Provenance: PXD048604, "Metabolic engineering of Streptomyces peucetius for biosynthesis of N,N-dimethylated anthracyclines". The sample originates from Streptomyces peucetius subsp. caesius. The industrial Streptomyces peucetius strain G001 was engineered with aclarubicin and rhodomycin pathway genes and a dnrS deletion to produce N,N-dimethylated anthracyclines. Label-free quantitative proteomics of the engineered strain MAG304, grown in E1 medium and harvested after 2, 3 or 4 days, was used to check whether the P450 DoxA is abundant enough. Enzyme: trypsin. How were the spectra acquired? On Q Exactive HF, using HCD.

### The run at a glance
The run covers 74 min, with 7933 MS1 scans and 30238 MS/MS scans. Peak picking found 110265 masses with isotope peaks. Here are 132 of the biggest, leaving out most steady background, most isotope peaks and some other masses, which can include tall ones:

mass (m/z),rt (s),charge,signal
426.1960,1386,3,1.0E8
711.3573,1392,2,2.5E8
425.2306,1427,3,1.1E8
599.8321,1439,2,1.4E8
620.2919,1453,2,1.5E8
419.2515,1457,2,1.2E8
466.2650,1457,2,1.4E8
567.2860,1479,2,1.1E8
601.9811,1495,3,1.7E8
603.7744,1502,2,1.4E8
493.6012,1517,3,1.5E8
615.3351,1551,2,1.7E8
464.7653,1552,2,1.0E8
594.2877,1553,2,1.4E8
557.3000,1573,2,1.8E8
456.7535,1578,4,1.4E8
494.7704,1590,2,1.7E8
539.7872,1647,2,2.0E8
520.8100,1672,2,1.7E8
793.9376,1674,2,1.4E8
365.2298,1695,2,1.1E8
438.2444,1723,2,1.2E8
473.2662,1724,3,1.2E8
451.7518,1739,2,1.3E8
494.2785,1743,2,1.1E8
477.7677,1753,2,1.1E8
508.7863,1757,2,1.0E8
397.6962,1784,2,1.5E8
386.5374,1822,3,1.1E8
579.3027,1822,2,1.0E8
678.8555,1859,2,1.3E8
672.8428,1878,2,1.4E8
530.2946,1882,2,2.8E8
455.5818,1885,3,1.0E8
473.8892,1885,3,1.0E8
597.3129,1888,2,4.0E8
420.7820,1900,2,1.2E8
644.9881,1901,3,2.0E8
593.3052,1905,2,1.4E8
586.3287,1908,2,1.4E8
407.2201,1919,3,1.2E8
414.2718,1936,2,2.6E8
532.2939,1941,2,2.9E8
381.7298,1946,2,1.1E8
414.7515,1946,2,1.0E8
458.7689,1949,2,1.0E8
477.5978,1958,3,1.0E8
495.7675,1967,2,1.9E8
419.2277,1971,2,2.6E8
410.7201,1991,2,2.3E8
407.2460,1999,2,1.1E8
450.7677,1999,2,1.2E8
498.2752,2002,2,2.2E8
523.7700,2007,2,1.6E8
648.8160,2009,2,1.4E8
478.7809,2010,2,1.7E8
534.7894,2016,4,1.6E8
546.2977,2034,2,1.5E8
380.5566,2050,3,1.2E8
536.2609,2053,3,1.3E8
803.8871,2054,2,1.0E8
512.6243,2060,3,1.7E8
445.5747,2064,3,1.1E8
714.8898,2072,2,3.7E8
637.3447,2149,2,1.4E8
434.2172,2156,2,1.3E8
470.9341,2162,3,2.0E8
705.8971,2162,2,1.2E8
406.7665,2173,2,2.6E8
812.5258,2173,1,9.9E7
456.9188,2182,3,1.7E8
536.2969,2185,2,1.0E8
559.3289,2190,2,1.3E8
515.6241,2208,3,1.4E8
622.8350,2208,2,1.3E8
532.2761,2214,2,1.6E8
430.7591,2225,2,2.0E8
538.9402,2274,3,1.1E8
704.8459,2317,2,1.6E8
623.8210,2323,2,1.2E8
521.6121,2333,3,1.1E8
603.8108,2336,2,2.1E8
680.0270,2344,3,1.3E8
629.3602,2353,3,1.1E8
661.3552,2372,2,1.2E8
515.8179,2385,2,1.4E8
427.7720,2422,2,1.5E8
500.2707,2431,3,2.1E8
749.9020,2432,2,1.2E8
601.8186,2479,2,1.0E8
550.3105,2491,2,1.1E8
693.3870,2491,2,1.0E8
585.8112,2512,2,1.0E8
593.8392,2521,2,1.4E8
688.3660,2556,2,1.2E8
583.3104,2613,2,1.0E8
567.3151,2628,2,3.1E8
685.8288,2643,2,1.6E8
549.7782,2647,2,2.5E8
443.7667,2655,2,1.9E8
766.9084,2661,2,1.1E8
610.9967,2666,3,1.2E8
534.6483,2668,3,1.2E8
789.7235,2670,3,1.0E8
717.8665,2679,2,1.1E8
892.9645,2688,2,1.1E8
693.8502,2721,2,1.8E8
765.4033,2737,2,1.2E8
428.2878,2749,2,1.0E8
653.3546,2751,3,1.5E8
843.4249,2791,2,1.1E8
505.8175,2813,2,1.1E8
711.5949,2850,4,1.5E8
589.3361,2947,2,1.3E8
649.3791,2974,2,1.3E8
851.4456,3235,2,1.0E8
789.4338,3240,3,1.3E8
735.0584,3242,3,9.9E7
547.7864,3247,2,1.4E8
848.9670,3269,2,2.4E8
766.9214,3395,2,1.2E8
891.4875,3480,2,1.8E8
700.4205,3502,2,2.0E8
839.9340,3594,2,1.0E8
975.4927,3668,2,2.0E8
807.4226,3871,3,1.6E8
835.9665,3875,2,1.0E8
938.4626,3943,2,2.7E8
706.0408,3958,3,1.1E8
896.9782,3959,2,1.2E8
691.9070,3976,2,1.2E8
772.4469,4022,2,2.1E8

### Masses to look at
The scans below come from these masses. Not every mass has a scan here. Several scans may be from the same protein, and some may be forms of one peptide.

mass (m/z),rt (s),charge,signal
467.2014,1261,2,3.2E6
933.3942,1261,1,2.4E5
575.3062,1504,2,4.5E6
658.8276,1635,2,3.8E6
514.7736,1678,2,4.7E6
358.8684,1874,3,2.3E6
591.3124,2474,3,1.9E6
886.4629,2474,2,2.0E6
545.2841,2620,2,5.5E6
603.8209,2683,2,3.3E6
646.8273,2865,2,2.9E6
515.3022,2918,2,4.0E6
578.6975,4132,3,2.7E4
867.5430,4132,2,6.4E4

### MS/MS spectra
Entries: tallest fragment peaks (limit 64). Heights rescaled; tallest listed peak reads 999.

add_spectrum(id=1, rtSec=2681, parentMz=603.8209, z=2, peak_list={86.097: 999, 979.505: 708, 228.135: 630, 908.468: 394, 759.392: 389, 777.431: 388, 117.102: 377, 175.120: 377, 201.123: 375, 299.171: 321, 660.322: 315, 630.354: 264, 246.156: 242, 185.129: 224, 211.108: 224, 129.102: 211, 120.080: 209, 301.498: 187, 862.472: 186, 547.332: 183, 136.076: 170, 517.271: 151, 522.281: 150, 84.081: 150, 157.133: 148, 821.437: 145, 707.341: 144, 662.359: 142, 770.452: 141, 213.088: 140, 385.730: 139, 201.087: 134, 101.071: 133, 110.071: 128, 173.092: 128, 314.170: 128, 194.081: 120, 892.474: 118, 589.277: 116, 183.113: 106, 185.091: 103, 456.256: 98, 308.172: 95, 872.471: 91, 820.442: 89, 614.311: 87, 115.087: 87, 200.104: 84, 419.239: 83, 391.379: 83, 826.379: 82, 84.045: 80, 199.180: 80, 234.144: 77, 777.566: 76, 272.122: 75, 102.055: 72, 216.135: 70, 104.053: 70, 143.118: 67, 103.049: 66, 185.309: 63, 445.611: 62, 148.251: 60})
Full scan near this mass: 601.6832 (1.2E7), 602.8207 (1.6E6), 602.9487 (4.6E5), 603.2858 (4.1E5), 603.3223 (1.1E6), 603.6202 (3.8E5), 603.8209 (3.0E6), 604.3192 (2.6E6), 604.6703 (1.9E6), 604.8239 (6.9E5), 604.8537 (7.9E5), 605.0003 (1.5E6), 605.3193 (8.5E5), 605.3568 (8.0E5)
Possible identities:
  VQAMFLAAEAR [confident]
Assigned peaks: 84.045 is Imm-E-H2O | 86.097 is Imm-L/I | 101.071 is Imm-Q | 102.055 is Imm-E | 104.053 is Imm-M | 120.080 is Imm-F | 157.133 is internal-LA-CO | 173.092 is internal-AE-CO | 175.120 is y1 | 185.129 is internal-LA | 200.104 is internal-QA | 201.087 is internal-AE | 211.108 is b2-NH3 | 228.135 is b2 | 246.156 is y2 | 272.122 is internal-AAE | 299.171 is b3 | 517.271 is y5 | 630.354 is y6 | 777.431 is y7 | 908.468 is y8 | 979.505 is y9

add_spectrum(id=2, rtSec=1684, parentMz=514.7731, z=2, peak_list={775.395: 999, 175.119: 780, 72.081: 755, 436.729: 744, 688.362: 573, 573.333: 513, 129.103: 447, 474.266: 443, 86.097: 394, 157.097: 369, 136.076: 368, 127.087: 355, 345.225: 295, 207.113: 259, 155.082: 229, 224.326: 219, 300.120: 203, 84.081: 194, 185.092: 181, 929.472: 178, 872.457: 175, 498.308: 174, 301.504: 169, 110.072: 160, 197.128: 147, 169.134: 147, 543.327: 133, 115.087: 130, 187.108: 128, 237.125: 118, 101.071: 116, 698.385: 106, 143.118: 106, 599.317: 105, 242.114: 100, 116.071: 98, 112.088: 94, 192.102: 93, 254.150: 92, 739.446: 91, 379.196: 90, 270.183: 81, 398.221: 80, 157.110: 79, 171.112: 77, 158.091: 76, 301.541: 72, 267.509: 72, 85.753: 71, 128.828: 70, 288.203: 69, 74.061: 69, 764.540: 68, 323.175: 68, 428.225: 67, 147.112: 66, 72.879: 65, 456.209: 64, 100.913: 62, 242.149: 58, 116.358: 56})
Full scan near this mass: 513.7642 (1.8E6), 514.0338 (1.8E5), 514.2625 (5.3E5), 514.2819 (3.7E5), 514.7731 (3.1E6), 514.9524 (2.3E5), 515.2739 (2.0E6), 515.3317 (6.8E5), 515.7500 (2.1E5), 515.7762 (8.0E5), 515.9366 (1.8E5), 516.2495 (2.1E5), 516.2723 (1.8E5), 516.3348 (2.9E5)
Possible identities:
  VGPSDVEAVR [confident]
Assigned peaks: 72.081 is Imm-V | 112.088 is Imm-R-NH3 | 127.087 is internal-GP-CO | 129.103 is a2 | 143.118 is internal-AV-CO | 155.082 is internal-GP | 157.097 is b2 | 157.110 is y1-H2O | 158.091 is y1-NH3 | 171.112 is internal-AV | 175.119 is y1 | 185.092 is internal-PS | 242.114 is internal-GPS | 254.150 is b3 | 300.120 is internal-PSD | 323.175 is b4-H2O | 345.225 is y3 | 379.196 is y7-H2O++ | 436.729 is y8++ | 456.209 is b5 | 474.266 is y4 | 573.333 is y5 | 688.362 is y6 | 775.395 is y7 | 872.457 is y8 | 929.472 is y9

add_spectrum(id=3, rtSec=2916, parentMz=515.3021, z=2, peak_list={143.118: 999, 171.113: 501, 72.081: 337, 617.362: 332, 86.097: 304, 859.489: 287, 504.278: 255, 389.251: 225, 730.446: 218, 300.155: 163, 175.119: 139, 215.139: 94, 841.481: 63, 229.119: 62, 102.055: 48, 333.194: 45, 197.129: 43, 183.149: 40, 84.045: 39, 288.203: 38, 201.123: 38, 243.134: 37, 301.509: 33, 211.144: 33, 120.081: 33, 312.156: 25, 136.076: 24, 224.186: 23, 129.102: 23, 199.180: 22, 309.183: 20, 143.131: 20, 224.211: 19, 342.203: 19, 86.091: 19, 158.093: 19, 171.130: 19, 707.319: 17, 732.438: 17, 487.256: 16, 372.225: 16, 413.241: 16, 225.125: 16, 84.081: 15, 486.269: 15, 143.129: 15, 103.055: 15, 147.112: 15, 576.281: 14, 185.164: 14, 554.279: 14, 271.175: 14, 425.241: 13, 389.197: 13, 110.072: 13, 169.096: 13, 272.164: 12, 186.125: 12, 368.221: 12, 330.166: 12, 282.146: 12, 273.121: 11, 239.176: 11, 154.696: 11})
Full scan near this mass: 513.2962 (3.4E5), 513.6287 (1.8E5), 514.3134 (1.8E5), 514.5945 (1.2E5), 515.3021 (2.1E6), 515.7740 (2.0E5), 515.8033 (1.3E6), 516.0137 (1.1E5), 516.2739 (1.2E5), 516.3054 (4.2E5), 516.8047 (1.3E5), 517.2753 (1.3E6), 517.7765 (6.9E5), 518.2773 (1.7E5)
Possible identities:
  AVELLDTLR [confident]
Assigned peaks: 72.081 is Imm-V | 84.045 is Imm-E-H2O | 86.097 is Imm-L/I | 102.055 is Imm-E | 143.118 is a2 | 158.093 is y1-NH3 | 171.113 is b2 | 175.119 is y1 | 197.129 is internal-TL-H2O | 201.123 is internal-VE-CO | 215.139 is internal-TL | 225.125 is internal-EL-H2O | 229.119 is internal-VE | 243.134 is internal-EL | 271.175 is y2-NH3 | 272.164 is a3 | 282.146 is b3-H2O | 288.203 is y2 | 300.155 is b3 | 309.183 is y5++ | 312.156 is internal-LDT-H2O | 330.166 is internal-LDT | 342.203 is internal-VEL | 372.225 is y3-NH3 | 389.251 is y3 | 413.241 is b4 | 486.269 is y4-H2O | 487.256 is y4-NH3 | 504.278 is y4 | 617.362 is y5 | 730.446 is y6 | 841.481 is y7-H2O | 859.489 is y7

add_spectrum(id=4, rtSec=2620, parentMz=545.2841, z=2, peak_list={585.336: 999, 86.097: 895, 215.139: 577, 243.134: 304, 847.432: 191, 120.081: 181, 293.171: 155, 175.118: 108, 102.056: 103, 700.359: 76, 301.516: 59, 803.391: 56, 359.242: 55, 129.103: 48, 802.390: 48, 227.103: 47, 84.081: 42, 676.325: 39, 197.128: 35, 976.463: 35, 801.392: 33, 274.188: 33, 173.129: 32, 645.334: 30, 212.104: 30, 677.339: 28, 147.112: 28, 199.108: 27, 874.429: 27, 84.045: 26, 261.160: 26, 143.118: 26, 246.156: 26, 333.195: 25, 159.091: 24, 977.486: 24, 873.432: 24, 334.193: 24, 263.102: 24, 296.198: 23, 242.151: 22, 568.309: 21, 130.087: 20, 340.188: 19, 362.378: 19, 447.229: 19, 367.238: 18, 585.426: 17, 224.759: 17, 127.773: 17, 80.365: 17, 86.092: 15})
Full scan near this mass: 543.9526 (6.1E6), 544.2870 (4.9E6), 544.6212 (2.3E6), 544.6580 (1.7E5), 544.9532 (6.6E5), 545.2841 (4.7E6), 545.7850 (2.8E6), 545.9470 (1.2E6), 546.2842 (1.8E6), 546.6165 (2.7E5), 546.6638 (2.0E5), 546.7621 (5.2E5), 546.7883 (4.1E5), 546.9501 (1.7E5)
Possible identities:
  LEFDPEIAR [probable]
  IEFDPEIAR [unlikely]
Assigned peaks for the leading candidate: 84.045 is Imm-E-H2O | 86.097 is Imm-L/I | 102.056 is Imm-E | 120.081 is Imm-F | 175.118 is y1 | 199.108 is internal-PE-CO | 215.139 is a2 | 227.103 is internal-PE | 243.134 is b2 | 246.156 is y2 | 263.102 is internal-FD | 293.171 is y5++ | 340.188 is internal-PEI | 359.242 is y3 | 568.309 is y5-NH3 | 585.336 is y5 | 700.359 is y6 | 847.432 is y7

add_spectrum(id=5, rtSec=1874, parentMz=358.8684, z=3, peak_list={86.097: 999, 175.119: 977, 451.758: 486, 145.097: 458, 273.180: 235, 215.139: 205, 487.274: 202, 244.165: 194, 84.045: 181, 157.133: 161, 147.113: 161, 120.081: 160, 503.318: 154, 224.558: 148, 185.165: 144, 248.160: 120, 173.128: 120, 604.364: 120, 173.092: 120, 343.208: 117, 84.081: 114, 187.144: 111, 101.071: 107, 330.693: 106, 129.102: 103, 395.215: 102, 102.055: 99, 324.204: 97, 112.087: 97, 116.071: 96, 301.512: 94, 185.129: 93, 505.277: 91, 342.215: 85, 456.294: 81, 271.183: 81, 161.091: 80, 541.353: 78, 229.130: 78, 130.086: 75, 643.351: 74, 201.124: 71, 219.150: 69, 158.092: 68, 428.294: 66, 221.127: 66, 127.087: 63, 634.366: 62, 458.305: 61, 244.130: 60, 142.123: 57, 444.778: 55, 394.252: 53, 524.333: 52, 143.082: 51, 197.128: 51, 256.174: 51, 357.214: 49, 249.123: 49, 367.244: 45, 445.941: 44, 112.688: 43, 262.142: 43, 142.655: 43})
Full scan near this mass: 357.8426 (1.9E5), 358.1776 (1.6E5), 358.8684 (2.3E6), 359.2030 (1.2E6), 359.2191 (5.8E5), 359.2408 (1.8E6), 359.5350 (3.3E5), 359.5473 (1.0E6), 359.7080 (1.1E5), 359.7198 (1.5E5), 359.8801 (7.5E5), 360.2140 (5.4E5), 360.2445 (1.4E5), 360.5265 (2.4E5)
Possible identities:
  TALEDLTRR [confident]
Assigned peaks: 84.045 is Imm-E-H2O | 86.097 is Imm-L/I | 102.055 is Imm-E | 112.087 is Imm-R-NH3 | 145.097 is a2 | 157.133 is internal-AL-CO | 158.092 is y1-NH3 | 173.092 is b2 | 175.119 is y1 | 185.129 is internal-AL | 187.144 is internal-LT-CO | 197.128 is internal-LT-H2O | 215.139 is internal-LT | 273.180 is y4++ | 330.693 is y5++ | 395.215 is y6++ | 451.758 is y7++ | 487.274 is y8++ | 643.351 is y5-NH3

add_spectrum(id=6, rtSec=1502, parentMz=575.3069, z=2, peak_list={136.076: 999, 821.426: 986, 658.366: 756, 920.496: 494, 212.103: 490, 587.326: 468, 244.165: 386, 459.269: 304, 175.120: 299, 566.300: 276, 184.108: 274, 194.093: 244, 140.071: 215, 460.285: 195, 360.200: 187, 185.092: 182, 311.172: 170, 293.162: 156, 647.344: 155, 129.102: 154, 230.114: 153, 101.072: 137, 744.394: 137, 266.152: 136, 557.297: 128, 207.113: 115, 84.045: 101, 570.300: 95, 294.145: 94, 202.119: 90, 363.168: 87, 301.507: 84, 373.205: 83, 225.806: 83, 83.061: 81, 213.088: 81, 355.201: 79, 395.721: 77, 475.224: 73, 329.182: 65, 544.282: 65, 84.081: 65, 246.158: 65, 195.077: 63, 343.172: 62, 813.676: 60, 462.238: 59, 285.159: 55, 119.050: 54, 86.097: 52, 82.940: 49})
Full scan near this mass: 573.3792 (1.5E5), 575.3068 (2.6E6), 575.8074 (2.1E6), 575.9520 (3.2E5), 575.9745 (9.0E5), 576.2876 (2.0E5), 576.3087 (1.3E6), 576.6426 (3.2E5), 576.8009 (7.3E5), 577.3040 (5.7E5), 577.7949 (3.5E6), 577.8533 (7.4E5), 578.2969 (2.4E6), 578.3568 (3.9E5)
Possible identities:
  QTVYAQVNAR [confident]
Assigned peaks: 84.045 is Imm-Q-NH3 | 101.072 is a1 | 136.076 is Imm-Y | 175.120 is y1 | 202.119 is a2 | 212.103 is b2-H2O | 213.088 is b2-NH3 | 230.114 is b2 | 246.158 is y2 | 285.159 is internal-VNA | 311.172 is b3-H2O | 329.182 is b3 | 343.172 is y3-NH3 | 360.200 is y3 | 363.168 is internal-YAQ | 459.269 is y4 | 462.238 is internal-VYAQ | 475.224 is b4-NH3 | 566.300 is precursor-H2O++ | 570.300 is y5-NH3 | 587.326 is y5 | 658.366 is y6 | 821.426 is y7 | 920.496 is y8

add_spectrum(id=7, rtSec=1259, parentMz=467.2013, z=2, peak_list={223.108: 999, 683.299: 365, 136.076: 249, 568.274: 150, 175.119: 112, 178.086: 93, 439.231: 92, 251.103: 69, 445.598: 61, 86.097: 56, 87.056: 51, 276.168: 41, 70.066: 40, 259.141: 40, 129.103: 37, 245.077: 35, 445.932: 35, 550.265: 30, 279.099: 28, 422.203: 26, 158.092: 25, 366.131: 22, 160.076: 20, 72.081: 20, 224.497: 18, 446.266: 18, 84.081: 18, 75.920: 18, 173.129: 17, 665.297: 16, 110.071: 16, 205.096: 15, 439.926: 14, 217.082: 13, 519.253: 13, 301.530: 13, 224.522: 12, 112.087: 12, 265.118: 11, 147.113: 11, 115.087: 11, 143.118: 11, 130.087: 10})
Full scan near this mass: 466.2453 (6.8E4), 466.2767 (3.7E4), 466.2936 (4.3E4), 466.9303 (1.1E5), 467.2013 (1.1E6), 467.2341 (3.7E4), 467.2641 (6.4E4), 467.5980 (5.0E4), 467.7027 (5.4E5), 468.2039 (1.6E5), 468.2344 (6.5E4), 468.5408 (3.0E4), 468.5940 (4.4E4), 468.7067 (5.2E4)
Possible identities:
  SYDEYTR [confident]
Assigned peaks: 112.087 is Imm-R-NH3 | 136.076 is Imm-Y | 158.092 is y1-NH3 | 175.119 is y1 | 217.082 is internal-DE-CO | 223.108 is a2 | 245.077 is internal-DE | 251.103 is b2 | 259.141 is y2-NH3 | 265.118 is internal-YT | 276.168 is y2 | 279.099 is internal-YD | 366.131 is b3 | 422.203 is y3-NH3 | 439.231 is y3 | 550.265 is y4-H2O | 568.274 is y4 | 665.297 is y5-H2O | 683.299 is y5

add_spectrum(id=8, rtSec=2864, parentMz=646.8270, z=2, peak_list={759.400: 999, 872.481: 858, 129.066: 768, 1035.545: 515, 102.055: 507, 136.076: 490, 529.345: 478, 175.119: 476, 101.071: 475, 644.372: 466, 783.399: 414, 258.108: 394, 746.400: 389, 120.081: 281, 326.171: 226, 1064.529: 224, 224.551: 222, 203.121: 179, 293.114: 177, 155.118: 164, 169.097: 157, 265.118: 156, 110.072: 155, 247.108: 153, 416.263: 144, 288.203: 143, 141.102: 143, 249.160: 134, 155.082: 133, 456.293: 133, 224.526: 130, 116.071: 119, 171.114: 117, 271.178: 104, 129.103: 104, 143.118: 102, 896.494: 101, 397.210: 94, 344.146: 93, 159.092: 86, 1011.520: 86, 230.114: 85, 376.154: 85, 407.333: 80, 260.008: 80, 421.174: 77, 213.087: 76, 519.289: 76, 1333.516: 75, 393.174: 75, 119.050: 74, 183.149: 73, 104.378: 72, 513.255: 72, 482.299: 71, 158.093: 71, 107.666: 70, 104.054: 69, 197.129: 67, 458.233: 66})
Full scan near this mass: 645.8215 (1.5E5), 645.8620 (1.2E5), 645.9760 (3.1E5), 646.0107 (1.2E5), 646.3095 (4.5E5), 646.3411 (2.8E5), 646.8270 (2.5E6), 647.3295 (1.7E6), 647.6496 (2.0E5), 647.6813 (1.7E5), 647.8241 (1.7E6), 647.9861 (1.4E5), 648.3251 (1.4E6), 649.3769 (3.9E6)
Possible identities:
  GAEYLDDLQLR [confident]
Assigned peaks: 101.071 is a2 | 102.055 is Imm-E | 129.066 is b2 | 136.076 is Imm-Y | 158.093 is y1-NH3 | 175.119 is y1 | 230.114 is a3 | 258.108 is b3 | 265.118 is internal-EY-CO | 271.178 is y2-NH3 | 288.203 is y2 | 293.114 is internal-EY | 344.146 is internal-LDD | 393.174 is a4 | 416.263 is y3 | 421.174 is b4 | 529.345 is y4 | 644.372 is y5 | 759.400 is y6 | 872.481 is y7 | 1035.545 is y8

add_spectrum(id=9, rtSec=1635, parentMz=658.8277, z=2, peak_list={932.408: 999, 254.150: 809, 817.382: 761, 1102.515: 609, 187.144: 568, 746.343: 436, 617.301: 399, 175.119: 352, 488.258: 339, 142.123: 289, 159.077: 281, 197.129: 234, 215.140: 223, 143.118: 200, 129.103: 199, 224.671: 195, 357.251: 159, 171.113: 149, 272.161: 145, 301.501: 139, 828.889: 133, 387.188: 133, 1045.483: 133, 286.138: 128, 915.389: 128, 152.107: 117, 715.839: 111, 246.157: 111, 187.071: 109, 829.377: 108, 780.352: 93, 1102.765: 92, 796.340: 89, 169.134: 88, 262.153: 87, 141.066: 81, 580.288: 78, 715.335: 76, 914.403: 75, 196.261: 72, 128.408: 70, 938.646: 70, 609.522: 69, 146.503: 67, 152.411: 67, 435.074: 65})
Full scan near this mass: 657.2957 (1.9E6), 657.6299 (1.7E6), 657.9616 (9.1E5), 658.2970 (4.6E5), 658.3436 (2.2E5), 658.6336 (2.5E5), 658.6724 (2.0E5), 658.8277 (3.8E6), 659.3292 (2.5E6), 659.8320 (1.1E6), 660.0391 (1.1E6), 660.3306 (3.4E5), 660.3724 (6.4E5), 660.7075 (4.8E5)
Possible identities:
  LTGLDAEENQAR [confident]
Assigned peaks: 141.066 is internal-TG-H2O | 143.118 is internal-GL-CO | 159.077 is internal-TG | 171.113 is internal-GL | 175.119 is y1 | 187.071 is internal-DA | 187.144 is a2 | 197.129 is b2-H2O | 215.140 is b2 | 246.157 is y2 | 254.150 is b3-H2O | 272.161 is b3 | 286.138 is internal-GLD | 387.188 is internal-TGLD | 488.258 is y4 | 617.301 is y5 | 746.343 is y6 | 817.382 is y7 | 914.403 is y8-H2O | 915.389 is y8-NH3 | 932.408 is y8 | 1102.515 is y10

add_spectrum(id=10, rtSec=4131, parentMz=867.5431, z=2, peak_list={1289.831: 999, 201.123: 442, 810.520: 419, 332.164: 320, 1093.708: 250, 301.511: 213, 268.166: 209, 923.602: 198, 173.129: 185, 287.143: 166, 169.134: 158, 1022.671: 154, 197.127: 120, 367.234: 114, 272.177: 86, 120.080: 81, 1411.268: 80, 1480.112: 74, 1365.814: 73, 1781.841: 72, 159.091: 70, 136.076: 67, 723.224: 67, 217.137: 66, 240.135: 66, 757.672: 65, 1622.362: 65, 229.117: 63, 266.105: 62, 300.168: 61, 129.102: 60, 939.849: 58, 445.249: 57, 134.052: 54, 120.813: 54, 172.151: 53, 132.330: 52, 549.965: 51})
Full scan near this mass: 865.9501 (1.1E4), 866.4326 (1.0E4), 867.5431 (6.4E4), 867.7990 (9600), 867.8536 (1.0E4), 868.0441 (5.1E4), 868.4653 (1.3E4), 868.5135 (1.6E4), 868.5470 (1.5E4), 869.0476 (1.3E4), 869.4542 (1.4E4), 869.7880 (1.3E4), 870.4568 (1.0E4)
Possible identities:
  SLMLPVAVLPAAALLVR [probable]
Assigned peaks: 169.134 is internal-PV-CO | 173.129 is a2 | 197.127 is internal-PV | 201.123 is b2 | 240.135 is internal-PAA | 268.166 is internal-PVA | 332.164 is b3 | 367.234 is internal-PVAV | 445.249 is b4 | 810.520 is y8 | 923.602 is y9 | 1022.671 is y10 | 1093.708 is y11 | 1289.831 is y13

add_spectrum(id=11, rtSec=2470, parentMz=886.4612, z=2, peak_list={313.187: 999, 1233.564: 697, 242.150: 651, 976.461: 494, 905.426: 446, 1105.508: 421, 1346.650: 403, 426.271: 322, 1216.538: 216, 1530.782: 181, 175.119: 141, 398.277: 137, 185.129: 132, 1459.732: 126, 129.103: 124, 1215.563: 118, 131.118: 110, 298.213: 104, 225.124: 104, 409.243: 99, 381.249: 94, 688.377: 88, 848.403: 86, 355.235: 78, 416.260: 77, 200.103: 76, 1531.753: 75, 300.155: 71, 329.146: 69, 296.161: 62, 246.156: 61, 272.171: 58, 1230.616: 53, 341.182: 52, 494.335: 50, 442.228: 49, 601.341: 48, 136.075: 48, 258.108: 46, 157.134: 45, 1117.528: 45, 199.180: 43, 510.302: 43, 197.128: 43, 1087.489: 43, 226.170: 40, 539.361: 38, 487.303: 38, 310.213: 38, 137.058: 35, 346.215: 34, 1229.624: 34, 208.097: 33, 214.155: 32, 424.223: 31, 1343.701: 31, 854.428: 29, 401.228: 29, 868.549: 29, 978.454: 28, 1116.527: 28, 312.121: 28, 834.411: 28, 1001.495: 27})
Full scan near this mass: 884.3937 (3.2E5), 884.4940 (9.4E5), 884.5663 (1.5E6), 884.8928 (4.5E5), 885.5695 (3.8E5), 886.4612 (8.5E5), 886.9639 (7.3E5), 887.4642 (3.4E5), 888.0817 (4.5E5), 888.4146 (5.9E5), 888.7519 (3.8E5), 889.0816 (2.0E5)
Possible identities:
  LQALIQEAGC(cam)SNAGLAR [confident]
Assigned peaks: 157.134 is internal-AL-CO | 175.119 is y1 | 185.129 is internal-AL | 200.103 is internal-QA | 214.155 is a2 | 225.124 is b2-NH3 | 242.150 is b2 | 246.156 is y2 | 258.108 is internal-QE | 296.161 is b3-NH3 | 298.213 is internal-ALI | 313.187 is b3 | 329.146 is internal-QEA | 355.235 is internal-LIQ | 398.277 is a4 | 409.243 is b4-NH3 | 416.260 is y4 | 426.271 is b4 | 442.228 is internal-IQEA | 487.303 is y5 | 539.361 is b5 | 601.341 is y6 | 688.377 is y7 | 848.403 is y8 | 905.426 is y9 | 976.461 is y10 | 1087.489 is y11-H2O | 1105.508 is y11 | 1215.563 is y12-H2O | 1216.538 is y12-NH3 | 1233.564 is y12 | 1346.650 is y13 | 1459.732 is y14 | 1530.782 is y15

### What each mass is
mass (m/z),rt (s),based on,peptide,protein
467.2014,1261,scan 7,SYDEYTR,-
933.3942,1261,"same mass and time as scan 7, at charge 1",SYDEYTR,-
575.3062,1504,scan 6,QTVYAQVNAR,SIMPL domain-containing protein (A0ABY6I3J2)
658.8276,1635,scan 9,LTGLDAEENQAR,-
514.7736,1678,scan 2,VGPSDVEAVR,Transcriptional regulator (A0ABY6I717)
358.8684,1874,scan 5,TALEDLTRR,SIMPL domain-containing protein (A0ABY6I3J2)
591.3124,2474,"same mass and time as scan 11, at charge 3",LQALIQEAGC(cam)SNAGLAR,Transcriptional regulator (A0ABY6I717)
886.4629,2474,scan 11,LQALIQEAGC(cam)SNAGLAR,Transcriptional regulator (A0ABY6I717)
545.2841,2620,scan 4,LEFDPEIAR,SIMPL domain-containing protein (A0ABY6I3J2)
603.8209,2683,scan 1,VQAMFLAAEAR,Transcriptional regulator (A0ABY6I717)
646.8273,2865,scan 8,GAEYLDDLQLR,Transcriptional regulator (A0ABY6I717)
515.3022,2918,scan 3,AVELLDTLR,Transcriptional regulator (A0ABY6I717)
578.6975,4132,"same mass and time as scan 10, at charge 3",SLMLPVAVLPAAALLVR,-
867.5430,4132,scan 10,SLMLPVAVLPAAALLVR,-

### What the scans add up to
- Scans 1, 2, 3, 8 and 11: 5 peptides of Transcriptional regulator (OGH68_15775, A0ABY6I717). These scans cover residues 15-31, 160-169, 299-309, 416-424 and 428-438 of its 461 residues.
- Scans 4, 5 and 6: 3 peptides of SIMPL domain-containing protein (OGH68_08700, A0ABY6I3J2). These scans cover residues 33-41, 55-63 and 223-232 of its 240 residues.